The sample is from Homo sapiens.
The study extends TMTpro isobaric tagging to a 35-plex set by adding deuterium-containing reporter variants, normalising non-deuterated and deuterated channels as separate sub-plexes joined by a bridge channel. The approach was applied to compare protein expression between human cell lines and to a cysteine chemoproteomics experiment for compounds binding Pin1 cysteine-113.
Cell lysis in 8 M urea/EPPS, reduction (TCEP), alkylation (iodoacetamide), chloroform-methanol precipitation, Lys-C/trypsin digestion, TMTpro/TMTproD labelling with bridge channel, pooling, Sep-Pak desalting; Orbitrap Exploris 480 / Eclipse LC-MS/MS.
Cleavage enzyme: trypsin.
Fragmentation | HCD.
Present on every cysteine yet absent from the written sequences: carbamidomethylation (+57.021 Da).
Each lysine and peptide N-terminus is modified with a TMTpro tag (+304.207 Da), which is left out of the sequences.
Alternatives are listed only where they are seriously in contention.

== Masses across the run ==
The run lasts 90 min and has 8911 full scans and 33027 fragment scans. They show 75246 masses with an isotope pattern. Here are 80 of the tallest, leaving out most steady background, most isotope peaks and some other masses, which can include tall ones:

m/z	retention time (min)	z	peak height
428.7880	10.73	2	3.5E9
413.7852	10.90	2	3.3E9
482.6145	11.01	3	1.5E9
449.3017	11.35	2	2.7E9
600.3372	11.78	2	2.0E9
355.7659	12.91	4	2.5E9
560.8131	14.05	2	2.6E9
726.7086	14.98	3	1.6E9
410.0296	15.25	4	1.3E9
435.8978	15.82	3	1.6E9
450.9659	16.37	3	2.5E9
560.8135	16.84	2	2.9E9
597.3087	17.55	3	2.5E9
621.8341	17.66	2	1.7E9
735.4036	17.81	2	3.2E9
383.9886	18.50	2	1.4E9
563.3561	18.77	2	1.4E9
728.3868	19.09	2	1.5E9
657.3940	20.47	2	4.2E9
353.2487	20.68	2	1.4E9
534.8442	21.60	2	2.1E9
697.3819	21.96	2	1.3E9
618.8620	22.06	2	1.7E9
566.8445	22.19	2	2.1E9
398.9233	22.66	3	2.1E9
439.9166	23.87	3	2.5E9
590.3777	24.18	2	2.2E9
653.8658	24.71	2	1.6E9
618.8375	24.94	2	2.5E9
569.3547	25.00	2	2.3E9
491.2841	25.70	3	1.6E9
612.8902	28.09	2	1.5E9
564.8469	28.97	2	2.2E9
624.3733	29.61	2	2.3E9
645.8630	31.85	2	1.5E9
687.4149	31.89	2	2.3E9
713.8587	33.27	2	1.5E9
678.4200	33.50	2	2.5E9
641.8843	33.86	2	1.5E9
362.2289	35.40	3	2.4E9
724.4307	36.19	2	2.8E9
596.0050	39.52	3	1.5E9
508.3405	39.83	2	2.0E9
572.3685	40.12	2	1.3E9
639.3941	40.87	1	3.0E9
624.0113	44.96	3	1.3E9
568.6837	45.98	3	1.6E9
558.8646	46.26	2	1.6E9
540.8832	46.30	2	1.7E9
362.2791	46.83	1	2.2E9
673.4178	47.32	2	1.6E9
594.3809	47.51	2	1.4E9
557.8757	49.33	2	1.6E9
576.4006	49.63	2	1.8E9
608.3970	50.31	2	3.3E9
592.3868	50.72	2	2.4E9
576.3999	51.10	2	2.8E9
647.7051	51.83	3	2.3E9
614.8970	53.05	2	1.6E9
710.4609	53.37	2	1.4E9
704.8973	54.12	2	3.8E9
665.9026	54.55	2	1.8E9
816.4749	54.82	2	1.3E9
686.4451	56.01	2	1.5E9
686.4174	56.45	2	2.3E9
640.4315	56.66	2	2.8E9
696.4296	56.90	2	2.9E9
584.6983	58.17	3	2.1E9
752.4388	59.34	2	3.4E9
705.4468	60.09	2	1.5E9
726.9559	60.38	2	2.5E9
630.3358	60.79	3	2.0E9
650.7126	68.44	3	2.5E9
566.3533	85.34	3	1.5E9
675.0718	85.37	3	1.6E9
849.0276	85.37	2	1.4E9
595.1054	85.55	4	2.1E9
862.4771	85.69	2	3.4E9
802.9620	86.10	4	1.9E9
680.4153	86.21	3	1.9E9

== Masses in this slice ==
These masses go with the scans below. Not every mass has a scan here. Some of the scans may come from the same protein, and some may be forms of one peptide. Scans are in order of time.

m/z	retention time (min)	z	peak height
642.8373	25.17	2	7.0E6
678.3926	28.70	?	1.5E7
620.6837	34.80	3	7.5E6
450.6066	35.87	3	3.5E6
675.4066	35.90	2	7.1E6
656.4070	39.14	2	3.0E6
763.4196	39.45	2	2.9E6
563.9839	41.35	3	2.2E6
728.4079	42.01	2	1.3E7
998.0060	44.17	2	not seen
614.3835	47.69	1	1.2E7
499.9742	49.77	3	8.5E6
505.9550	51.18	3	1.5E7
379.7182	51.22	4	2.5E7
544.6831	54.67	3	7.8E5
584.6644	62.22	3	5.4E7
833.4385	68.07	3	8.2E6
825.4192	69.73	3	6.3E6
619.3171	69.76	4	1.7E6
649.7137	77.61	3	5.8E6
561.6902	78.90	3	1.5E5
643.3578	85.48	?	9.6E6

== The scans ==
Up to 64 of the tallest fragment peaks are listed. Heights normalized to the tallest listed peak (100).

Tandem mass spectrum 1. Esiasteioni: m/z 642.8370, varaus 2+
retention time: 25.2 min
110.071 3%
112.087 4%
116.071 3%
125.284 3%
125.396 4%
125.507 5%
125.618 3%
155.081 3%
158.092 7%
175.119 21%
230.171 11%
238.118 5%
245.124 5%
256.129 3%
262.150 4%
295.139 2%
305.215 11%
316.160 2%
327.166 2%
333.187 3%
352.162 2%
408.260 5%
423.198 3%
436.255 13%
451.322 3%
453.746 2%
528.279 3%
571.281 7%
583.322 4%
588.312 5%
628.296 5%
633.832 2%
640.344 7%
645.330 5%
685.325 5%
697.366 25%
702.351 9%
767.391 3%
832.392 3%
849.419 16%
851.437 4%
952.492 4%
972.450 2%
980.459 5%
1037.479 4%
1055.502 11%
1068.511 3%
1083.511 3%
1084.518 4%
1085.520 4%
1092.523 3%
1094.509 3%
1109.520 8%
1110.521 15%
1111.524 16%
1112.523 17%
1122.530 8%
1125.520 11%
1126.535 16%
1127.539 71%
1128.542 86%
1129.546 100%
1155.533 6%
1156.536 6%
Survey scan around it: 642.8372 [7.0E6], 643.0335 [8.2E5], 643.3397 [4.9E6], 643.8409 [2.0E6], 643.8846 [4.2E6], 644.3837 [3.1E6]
Interpretation: MFGGPGTASR [confident, 99%]
Protein: Vimentin (VIM, P08670)
Ion assignments:
y1 175.119
y2 262.150
y3 333.187
y6 588.312
y7 645.330
y8 702.351
y9 849.419
b1 436.255
b2 583.322
b3 640.344
b4 697.366
b6 851.437
b7 952.492
y1-17 158.092
y2-17 245.124
y3-17 316.160
y6-17 571.281
y8-17 685.325
y9-17 832.392
a1 408.260
precursor-18^2 633.832
PGT-18 internal 238.118
PGT internal 256.129
PGTA internal 327.166
imm. R-17 112.087
intact tag 305.215

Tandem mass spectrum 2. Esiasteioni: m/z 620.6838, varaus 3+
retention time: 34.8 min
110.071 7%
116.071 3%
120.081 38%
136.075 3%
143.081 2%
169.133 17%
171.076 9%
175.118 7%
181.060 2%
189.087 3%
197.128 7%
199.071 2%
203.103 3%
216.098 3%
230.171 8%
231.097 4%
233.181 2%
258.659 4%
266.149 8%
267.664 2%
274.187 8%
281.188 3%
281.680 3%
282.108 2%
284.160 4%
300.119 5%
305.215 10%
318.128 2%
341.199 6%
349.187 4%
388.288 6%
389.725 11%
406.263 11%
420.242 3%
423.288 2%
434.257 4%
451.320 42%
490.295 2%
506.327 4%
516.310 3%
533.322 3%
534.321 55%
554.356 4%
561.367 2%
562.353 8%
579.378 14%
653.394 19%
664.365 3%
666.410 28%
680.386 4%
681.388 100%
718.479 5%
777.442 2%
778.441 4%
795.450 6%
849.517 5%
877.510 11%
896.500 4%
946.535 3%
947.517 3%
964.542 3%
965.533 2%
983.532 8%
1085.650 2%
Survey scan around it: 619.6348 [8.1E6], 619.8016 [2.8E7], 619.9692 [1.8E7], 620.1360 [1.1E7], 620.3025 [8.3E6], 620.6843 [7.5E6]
Interpretation: TQFPVSTESQK [confident, 99%]
Protein: BBSome complex member BBS4 (BBS4, Q96RK4)
Ion assignments:
y1 451.320
y2 579.378
y3 666.410
y4 795.450
y5 896.500
y6 983.532
b1 406.263
b2 534.321
b3 681.388
b4 778.441
b5 877.510
b6 964.542
y2-18 561.367
y2-17 562.353
y2-17^2 281.680
y4-18 777.442
b2-18 516.310
b3-17 664.365
b6-18 946.535
b6-17 947.517
a2 506.327
a3 653.394
a5 849.517
PV-28 internal 169.133
ST-18 internal 171.076
ST internal 189.087
PV internal 197.128
TE-28 internal 203.103
SQ internal 216.098
TE internal 231.097
PVS-18 internal 266.149
PVS internal 284.160
STE-18 internal 300.119
STE internal 318.128
imm. F 120.081
intact tag 305.215

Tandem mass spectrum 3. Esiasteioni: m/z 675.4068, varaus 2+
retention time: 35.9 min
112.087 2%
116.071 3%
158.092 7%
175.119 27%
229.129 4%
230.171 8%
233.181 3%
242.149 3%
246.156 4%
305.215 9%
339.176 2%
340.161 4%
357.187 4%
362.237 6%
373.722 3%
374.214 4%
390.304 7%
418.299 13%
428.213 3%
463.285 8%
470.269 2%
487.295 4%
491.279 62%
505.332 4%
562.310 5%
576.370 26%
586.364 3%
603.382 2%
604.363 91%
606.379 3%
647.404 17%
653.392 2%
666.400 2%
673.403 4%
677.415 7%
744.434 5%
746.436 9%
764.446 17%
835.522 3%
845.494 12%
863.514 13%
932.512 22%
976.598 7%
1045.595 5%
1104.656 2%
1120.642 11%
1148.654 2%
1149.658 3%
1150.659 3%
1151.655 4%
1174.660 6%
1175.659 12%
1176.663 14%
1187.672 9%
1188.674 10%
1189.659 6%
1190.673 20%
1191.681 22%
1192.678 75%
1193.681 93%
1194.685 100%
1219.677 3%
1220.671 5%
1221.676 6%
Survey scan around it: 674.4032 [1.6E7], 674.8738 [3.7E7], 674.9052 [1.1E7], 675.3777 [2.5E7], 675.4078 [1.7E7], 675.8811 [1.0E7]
Interpretation: LSTASVIQAR [confident, 99%]
Protein: Hypermethylated in cancer 2 protein (HIC2, Q96JB3)
Ion assignments:
y1 175.119
y2 246.156
y3 374.214
y4 487.295
y5 586.364
y6 673.403
y7 744.434
y9 932.512
b1 418.299
b2 505.332
b3 606.379
b4 677.415
b5 764.446
b6 863.514
b7 976.598
b8 1104.656
y1-17 158.092
y2-17 229.129
y3-17 357.187
y4-17 470.269
b5-18 746.436
a1 390.304
a6 835.522
precursor-18^2 666.400
imm. R-17 112.087
intact tag 305.215

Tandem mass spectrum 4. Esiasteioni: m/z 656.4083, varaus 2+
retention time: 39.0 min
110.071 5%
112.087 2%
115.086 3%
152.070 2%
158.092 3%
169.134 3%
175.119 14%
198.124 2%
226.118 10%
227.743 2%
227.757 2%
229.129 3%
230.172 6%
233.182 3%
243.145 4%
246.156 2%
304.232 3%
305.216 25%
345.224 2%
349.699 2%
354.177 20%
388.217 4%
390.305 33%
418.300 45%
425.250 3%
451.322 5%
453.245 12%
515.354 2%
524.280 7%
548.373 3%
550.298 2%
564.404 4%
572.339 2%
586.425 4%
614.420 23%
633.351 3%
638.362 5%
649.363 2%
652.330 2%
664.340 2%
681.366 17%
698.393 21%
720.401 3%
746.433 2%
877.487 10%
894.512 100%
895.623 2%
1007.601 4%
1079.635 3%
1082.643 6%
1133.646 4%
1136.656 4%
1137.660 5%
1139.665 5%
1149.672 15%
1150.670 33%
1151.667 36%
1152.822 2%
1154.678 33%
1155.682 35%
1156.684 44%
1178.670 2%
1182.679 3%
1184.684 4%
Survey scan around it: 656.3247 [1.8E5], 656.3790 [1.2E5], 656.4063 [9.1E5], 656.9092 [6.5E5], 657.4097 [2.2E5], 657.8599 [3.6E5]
Interpretation: IPVPQQVAR [confident, 99%]
Protein: Leucine--tRNA ligase, mitochondrial (LARS2, Q15031)
Ion assignments:
y1 175.119
y2 246.156
y3 345.224
y6 698.393
y6^2 349.699
y8 894.512
b1 418.300
b2 515.354
b3 614.420
y1-17 158.092
y2-17 229.129
y6-17 681.366
y8-17 877.487
a1 390.305
a3 586.425
PQ-28 internal 198.124
PQ internal 226.118
PQQ internal 354.177
VPQQ internal 453.245
PQQVA internal 524.280
PVPQQ internal 550.298
PVPQQV internal 649.363
imm. R-17 112.087
intact tag 305.216

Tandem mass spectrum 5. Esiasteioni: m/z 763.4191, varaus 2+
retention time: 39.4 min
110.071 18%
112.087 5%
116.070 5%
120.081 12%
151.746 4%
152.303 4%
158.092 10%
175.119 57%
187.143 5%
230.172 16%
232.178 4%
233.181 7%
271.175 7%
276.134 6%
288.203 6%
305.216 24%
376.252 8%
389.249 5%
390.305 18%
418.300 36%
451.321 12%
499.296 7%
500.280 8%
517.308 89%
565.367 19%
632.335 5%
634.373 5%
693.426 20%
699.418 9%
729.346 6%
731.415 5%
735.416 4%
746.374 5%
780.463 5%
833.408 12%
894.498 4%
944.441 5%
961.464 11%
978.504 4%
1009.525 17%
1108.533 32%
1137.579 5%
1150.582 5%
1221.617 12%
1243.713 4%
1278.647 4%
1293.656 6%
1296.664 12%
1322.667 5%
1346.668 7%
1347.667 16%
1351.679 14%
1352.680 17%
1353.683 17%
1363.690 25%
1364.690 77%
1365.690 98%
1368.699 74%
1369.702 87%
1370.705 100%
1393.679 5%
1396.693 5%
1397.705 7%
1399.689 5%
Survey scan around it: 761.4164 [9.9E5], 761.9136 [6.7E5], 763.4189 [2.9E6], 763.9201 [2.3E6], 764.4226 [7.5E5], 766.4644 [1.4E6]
Interpretation: LFQSNDQTLR [confident, 99%]
Protein: Coatomer subunit gamma-2 (COPG2, Q9UBF2)
Ion assignments:
y1 175.119
y2 288.203
y3 389.249
y4 517.308
y5 632.335
y6 746.374
y7 833.408
y8 961.464
y9 1108.533
b1 418.300
b2 565.367
b3 693.426
b4 780.463
b5 894.498
b6 1009.525
b7 1137.579
y1-17 158.092
y2-17 271.175
y4-18 499.296
y4-17 500.280
y6-17 729.346
y8-17 944.441
b8-17 1221.617
a1 390.305
imm. R-17 112.087
imm. F 120.081
intact tag 305.216

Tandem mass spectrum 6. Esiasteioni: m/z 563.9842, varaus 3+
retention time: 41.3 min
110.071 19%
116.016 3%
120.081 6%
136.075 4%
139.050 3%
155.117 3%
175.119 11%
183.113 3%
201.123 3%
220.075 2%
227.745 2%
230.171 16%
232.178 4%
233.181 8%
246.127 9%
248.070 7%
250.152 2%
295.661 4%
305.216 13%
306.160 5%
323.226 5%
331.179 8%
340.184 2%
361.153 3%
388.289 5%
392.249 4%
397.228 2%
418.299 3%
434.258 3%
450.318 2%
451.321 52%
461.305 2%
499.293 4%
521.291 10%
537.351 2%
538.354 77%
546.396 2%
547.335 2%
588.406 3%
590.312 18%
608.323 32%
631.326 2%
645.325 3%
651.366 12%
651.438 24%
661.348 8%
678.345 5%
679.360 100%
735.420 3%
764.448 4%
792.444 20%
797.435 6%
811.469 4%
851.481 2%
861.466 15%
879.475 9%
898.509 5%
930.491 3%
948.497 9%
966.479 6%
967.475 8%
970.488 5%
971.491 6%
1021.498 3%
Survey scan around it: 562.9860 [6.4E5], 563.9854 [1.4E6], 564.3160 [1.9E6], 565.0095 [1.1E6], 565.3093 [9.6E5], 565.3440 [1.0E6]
Interpretation: SESALSCLSK [confident, 99%]
Protein: ATP-dependent RNA helicase DDX24 (DDX24, Q9GZR7)
Ion assignments:
y1 451.321
y2 538.354
y3 651.438
y4 811.469
y5 898.509
b1 392.249
b2 521.291
b3 608.323
b4 679.360
b5 792.444
b6 879.475
b3-18 590.312
b4-18 661.348
b6-18 861.466
b7-18 1021.498
a4 651.366
a5 764.448
a6 851.481
LS-18 internal 183.113
LS internal 201.123
SC-28 internal 220.075
SC internal 248.070
LSC internal 361.153
intact tag 305.216

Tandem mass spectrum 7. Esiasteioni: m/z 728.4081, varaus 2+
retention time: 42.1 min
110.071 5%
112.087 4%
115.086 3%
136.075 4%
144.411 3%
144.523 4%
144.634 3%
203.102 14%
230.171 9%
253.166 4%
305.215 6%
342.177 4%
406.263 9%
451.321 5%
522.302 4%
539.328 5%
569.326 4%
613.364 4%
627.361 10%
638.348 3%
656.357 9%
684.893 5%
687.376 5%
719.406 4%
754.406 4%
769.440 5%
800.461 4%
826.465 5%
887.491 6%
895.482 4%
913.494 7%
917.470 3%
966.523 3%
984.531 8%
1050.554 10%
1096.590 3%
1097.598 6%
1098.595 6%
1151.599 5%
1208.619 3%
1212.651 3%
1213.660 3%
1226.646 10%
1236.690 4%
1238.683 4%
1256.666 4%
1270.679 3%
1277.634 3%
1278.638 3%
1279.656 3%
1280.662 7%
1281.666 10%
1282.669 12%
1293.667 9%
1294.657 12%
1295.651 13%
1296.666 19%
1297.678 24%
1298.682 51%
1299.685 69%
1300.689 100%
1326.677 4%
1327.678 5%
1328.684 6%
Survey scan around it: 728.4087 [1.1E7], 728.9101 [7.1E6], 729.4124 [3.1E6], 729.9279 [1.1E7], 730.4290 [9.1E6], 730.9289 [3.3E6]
Interpretation: TYSLGSALRPS [confident, 99%]
Protein: Vimentin (VIM, P08670)
Ion assignments:
y2 203.102
y7 687.376
y8 800.461
y9 887.491
y10 1050.554
b1 406.263
b2 569.326
b3 656.357
b4 769.440
b5 826.465
b6 913.494
b7 984.531
b9^2 627.361
y3-17 342.177
b3-18 638.348
b6-18 895.482
b7-18 966.523
b9-17 1236.690
precursor-18^2 719.406
imm. R-17 112.087
imm. Y 136.075
intact tag 305.215

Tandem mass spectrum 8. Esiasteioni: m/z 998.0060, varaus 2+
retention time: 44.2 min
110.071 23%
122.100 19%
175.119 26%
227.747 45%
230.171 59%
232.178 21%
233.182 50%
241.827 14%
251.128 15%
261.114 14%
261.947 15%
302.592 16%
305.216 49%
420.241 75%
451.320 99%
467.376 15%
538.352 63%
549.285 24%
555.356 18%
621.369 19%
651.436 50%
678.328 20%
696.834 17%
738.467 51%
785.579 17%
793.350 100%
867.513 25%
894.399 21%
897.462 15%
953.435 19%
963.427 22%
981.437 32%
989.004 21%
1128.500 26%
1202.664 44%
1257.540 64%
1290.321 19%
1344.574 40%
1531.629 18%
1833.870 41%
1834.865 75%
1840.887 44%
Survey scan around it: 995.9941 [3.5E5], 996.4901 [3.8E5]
Interpretation: DEEDTSFESLSK [confident, 99%]
Protein: TRAF family member-associated NF-kappa-B activator (TANK, Q92844)
Ion assignments:
y1 451.320
y2 538.352
y3 651.436
y4 738.467
y5 867.513
y8 1202.664
b1 420.241
b2 549.285
b3 678.328
b4 793.350
b5 894.399
b6 981.437
b7 1128.500
b8 1257.540
b9 1344.574
b6-18 963.427
a6 953.435
precursor-18^2 989.004
intact tag 305.216

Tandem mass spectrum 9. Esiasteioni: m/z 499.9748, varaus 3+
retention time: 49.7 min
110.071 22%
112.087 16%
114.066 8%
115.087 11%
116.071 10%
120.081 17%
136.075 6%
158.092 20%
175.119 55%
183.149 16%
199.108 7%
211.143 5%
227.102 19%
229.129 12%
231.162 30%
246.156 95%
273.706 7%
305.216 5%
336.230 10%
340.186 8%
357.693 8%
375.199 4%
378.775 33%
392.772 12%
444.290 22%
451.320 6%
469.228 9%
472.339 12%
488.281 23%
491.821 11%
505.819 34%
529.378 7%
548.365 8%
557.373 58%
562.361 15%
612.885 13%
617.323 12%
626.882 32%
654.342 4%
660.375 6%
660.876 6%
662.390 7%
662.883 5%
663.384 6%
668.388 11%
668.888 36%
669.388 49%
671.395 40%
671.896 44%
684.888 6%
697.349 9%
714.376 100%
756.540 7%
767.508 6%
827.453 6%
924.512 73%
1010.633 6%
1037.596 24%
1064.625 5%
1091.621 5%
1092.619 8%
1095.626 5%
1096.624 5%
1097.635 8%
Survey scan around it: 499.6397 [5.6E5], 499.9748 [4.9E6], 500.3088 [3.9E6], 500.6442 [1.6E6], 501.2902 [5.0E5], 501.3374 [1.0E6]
Interpretation: RIPIPELEAR [confident, 99%]
Protein: Mitochondrial-processing peptidase subunit beta (PMPCB, O75439)
Ion assignments:
y1 175.119
y2 246.156
y3 375.199
y4 488.281
y5 617.323
y6 714.376
y6^2 357.693
y7 827.453
y8 924.512
y9 1037.596
b1^2 231.162
b3^2 336.230
b4^2 392.772
b6 1010.633
b6^2 505.819
b7^2 562.361
b8^2 626.882
y1-17 158.092
y2-17 229.129
y6-17 697.349
b2-17 557.373
b4-17 767.508
IP-28 internal 183.149
PE-28 internal 199.108
IP internal 211.143
PE internal 227.102
IPE internal 340.186
PELE internal 469.228
imm. R-17 112.087
intact tag 305.216

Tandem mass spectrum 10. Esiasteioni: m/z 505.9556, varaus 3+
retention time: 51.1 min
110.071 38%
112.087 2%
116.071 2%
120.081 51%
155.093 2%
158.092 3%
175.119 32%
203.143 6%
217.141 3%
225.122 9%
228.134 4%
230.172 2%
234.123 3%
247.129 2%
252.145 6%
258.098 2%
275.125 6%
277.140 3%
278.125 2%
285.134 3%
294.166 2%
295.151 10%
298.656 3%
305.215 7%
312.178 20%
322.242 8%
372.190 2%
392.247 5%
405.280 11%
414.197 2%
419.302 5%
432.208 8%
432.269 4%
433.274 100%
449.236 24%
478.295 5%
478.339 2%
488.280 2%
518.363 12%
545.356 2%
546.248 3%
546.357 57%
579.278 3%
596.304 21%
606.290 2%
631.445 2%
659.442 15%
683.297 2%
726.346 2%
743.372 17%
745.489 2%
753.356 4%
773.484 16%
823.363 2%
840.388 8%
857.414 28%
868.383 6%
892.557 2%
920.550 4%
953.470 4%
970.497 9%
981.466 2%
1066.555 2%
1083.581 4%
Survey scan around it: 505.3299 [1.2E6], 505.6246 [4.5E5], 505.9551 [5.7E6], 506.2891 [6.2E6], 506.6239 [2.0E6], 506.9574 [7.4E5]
Interpretation: QILNFFHHR [confident, 99%]
Protein: RAB7A-interacting MON1-CCZ1 complex subunit 1 (RIMOC1, A6NDU8)
Ion assignments:
y1 175.119
y2 312.178
y3 449.236
y3^2 225.122
y4 596.304
y4^2 298.656
y5 743.372
y5^2 372.190
y6 857.414
y7 970.497
y8 1083.581
b1 433.274
b2 546.357
b3 659.442
b4 773.484
b5 920.550
y1-17 158.092
y2-18 294.166
y2-17 295.151
y3-17 432.208
y4-17 579.278
y5-17 726.346
y6-17 840.388
y7-17 953.470
y8-17 1066.555
a1 405.280
a2 518.363
a3 631.445
a4 745.489
a5 892.557
LN internal 228.134
HH-28 internal 247.129
HH internal 275.125
FH internal 285.134
NFFH internal 546.248
imm. H 110.071
imm. R-17 112.087
imm. F 120.081
intact tag 305.215

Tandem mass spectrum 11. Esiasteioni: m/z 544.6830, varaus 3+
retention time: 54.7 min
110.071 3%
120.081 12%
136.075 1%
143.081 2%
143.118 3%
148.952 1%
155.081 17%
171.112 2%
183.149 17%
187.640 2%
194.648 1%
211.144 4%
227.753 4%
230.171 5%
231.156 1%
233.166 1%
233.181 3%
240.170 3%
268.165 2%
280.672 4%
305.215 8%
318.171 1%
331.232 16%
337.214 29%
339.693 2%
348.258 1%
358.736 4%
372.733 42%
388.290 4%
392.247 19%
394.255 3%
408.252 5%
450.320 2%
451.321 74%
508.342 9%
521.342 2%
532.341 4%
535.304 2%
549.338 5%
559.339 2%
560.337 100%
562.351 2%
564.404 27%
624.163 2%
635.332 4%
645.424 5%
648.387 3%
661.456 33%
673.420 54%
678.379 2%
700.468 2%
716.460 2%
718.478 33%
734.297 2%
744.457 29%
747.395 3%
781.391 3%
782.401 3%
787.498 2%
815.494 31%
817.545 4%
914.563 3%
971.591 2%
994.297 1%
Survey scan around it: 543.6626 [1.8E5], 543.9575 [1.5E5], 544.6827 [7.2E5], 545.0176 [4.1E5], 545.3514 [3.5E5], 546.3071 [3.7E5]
Interpretation: SPAIAAVGPIK [confident, 99%]
Protein: Mitochondrial-processing peptidase subunit beta (PMPCB, O75439)
Ion assignments:
y1 451.321
y2 564.404
y3 661.456
y3^2 331.232
y4 718.478
y5 817.545
b1 392.247
b3 560.337
b4 673.420
b5 744.457
b6 815.494
b7 914.563
b8 971.591
y4-18 700.468
a3 532.341
a4 645.424
a5 716.460
a6 787.498
AA internal 143.081
AV-28 internal 143.118
GP internal 155.081
AV internal 171.112
PI-28 internal 183.149
PI internal 211.144
GPI internal 268.165
intact tag 305.215

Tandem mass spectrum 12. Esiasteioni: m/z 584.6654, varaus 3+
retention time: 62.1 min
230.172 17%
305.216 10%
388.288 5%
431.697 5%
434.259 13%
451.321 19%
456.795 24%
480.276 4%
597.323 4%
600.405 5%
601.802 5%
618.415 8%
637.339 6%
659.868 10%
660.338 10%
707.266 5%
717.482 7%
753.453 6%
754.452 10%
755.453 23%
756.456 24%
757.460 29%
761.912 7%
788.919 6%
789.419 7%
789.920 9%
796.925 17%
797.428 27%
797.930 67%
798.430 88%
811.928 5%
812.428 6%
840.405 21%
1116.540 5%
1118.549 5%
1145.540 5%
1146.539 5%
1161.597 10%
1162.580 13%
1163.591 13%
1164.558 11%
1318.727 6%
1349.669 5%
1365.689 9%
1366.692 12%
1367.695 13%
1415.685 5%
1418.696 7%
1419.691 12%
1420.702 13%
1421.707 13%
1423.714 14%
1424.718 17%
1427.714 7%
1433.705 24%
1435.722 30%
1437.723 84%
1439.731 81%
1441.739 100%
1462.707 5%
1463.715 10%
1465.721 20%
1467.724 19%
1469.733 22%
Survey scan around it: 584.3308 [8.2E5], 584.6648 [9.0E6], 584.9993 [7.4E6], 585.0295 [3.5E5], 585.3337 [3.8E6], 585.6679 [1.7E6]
Interpretation: unassigned

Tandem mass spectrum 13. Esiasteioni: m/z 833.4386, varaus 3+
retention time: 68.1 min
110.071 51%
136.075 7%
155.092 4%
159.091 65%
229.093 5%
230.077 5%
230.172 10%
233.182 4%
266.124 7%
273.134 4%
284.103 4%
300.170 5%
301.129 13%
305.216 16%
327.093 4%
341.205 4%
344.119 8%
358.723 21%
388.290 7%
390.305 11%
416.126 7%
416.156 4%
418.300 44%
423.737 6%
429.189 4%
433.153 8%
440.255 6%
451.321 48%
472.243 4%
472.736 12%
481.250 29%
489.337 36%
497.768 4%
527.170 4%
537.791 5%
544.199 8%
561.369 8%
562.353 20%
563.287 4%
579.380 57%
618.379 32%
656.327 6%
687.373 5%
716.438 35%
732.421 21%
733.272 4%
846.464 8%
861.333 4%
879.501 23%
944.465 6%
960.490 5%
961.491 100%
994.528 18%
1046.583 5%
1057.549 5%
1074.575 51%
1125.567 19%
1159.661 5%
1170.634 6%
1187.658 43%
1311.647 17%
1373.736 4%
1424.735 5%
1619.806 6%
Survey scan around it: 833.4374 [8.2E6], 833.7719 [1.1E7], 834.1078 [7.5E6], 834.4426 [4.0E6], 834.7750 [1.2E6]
Interpretation: IAENNDLLWMDYHQK [confident, 99%]
Protein: Myc box-dependent-interacting protein 1 (BIN1, O00499)
Ion assignments:
y1 451.321
y2 579.380
y3 716.438
y3^2 358.723
y4 879.501
y4^2 440.255
y5 994.528
y5^2 497.768
y6 1125.567
y6^2 563.287
y7 1311.647
y7^2 656.327
y8 1424.735
b1 418.300
b2 489.337
b3 618.379
b4 732.421
b5 846.464
b6 961.491
b7 1074.575
b8 1187.658
b9 1373.736
b11 1619.806
y2-18 561.369
y2-17 562.353
b6-17 944.465
b7-17 1057.549
b8-17 1170.634
a1 390.305
a7 1046.583
a8 1159.661
NN internal 229.093
ND internal 230.077
HQ internal 266.124
YH-28 internal 273.134
LW internal 300.170
YH internal 301.129
NND internal 344.119
DYH internal 416.156
YHQ internal 429.189
WMD internal 433.153
imm. H 110.071
imm. Y 136.075
imm. W 159.091
intact tag 305.216

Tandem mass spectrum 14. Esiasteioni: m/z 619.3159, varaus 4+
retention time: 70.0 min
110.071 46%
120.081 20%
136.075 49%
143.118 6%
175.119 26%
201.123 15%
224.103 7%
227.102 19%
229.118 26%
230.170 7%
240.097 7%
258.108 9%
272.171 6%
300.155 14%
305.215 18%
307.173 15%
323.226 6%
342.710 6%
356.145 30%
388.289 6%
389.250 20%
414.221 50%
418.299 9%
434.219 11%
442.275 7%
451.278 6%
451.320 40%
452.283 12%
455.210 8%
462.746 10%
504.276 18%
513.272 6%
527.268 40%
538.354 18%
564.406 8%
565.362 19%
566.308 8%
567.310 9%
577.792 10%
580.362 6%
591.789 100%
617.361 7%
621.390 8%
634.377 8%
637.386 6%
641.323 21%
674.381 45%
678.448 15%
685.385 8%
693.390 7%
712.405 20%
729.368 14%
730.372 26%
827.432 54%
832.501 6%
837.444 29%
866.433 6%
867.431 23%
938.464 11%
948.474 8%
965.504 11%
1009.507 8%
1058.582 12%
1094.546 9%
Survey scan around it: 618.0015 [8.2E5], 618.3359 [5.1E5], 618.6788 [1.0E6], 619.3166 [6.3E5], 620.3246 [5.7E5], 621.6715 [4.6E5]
Interpretation: HNGVDPEEVVEQYGIDTIR [confident, 99%]
Protein: Leucine--tRNA ligase, mitochondrial (LARS2, Q15031)
Ion assignments:
y1 175.119
y3 389.250
y4 504.276
y5 617.361
y6 674.381
y7 837.444
y8 965.504
y9 1094.546
b1 442.275
b3^2 307.173
b4 712.405
b5 827.432
b5^2 414.221
b6^2 462.746
b7^2 527.268
b8^2 591.789
b9^2 641.323
y8-17 948.474
EV-28 internal 201.123
PE internal 227.102
EV internal 229.118
EQ-18 internal 240.097
EQ internal 258.108
PEE internal 356.145
PEEV internal 455.210
imm. H 110.071
imm. Y 136.075
intact tag 305.215

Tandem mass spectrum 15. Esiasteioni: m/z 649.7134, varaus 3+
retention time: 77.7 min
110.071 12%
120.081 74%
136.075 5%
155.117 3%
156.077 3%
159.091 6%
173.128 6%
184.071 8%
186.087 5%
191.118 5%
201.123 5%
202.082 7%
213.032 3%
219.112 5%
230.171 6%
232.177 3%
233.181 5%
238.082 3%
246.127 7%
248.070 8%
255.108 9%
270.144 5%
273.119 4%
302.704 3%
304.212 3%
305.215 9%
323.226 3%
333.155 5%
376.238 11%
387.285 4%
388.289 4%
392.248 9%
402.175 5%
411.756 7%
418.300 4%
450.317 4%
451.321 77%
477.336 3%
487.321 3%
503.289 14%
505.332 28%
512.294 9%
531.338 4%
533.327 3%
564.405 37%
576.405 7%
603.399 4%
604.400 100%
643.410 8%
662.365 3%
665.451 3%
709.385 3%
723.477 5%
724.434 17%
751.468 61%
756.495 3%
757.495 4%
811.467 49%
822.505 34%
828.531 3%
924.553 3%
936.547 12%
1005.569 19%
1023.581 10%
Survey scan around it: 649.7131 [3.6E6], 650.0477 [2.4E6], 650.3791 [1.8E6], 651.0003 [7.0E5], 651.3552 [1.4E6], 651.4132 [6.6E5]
Interpretation: SLVFANSISCIK [confident, 99%]
Protein: ATP-dependent RNA helicase DDX24 (DDX24, Q9GZR7)
Ion assignments:
y1 451.321
y2 564.405
y3 724.434
y4 811.467
y5 924.553
b1 392.248
b2 505.332
b3 604.400
b4 751.468
b5 822.505
b6 936.547
b7 1023.581
b2-18 487.321
b7-18 1005.569
a2 477.336
a3 576.405
a4 723.477
SI-28 internal 173.128
NS-18 internal 184.071
AN internal 186.087
FA-28 internal 191.118
SI internal 201.123
NS internal 202.082
FA internal 219.112
SC internal 248.070
ANS-18 internal 255.108
ANS internal 273.119
FAN internal 333.155
imm. F 120.081
intact tag 305.215

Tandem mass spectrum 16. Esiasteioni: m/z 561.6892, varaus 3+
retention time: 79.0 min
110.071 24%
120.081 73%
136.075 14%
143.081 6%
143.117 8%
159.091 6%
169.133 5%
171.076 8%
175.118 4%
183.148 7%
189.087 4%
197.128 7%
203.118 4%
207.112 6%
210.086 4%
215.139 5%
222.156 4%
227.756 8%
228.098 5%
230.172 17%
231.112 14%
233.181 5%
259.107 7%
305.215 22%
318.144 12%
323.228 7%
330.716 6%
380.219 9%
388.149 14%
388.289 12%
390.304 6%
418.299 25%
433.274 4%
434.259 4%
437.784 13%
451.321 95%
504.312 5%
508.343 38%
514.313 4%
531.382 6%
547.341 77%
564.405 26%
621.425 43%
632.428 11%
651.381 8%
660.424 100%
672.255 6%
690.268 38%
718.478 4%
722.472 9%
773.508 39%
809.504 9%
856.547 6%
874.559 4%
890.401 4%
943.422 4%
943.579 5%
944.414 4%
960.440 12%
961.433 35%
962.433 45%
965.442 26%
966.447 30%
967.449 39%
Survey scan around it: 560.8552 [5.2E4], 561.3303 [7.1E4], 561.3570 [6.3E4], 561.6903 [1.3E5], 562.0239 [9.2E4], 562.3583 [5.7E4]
Interpretation: LEILTSTGIK [confident, 99%]
Protein: Ciliogenesis and planar polarity effector 1 (CPLANE1, Q9H799)
Ion assignments:
y1 451.321
y2 564.405
y3 621.425
y4 722.472
y5 809.504
b1 418.299
b2 547.341
b3 660.424
b4 773.508
b5 874.559
b5-18 856.547
b6-18 943.579
a1 390.304
a3 632.428
TS-18 internal 171.076
TS internal 189.087
LT-18 internal 197.128
LT internal 215.139
intact tag 305.215

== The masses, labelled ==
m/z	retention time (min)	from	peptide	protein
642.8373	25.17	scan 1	MFGGPGTASR	VIM
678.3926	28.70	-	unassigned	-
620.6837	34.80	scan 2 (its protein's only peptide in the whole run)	TQFPVSTESQK	BBS4 (rests on one peptide)
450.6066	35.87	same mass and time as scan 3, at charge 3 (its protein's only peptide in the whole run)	LSTASVIQAR	HIC2 (rests on one peptide)
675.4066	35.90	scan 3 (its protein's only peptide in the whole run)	LSTASVIQAR	HIC2 (rests on one peptide)
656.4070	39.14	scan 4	IPVPQQVAR	LARS2
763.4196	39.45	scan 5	LFQSNDQTLR	COPG2
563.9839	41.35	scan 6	SESALSCLSK	DDX24
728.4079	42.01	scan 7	TYSLGSALRPS	VIM
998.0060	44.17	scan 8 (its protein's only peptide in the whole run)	DEEDTSFESLSK	TANK (rests on one peptide)
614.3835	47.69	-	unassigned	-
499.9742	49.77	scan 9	RIPIPELEAR	PMPCB
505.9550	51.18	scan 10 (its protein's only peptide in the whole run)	QILNFFHHR	RIMOC1 (rests on one peptide)
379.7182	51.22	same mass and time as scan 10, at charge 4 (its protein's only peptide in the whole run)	QILNFFHHR	RIMOC1 (rests on one peptide)
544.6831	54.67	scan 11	SPAIAAVGPIK	PMPCB
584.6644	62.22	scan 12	unassigned	-
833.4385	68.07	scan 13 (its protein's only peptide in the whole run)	IAENNDLLWMDYHQK	BIN1 (rests on one peptide)
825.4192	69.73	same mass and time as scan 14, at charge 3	HNGVDPEEVVEQYGIDTIR	LARS2
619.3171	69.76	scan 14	HNGVDPEEVVEQYGIDTIR	LARS2
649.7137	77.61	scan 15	SLVFANSISCIK	DDX24
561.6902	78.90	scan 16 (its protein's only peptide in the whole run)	LEILTSTGIK	CPLANE1 (rests on one peptide)
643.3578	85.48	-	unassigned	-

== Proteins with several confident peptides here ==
- Scans 1 and 7: 2 peptides of Vimentin (VIM, P08670). These scans cover residues 14-23 and 37-47 of its 466 residues.
- Scans 4 and 14: 2 peptides of Leucine--tRNA ligase, mitochondrial (LARS2, Q15031). These scans cover residues 645-663 and 853-861 of its 903 residues.
- Scans 6 and 15: 2 peptides of ATP-dependent RNA helicase DDX24 (DDX24, Q9GZR7). These scans cover residues 590-601 and 826-835 of its 859 residues.
- Scans 9 and 11: 2 peptides of Mitochondrial-processing peptidase subunit beta (PMPCB, O75439). These scans cover residues 432-441 and 462-472 of its 489 residues.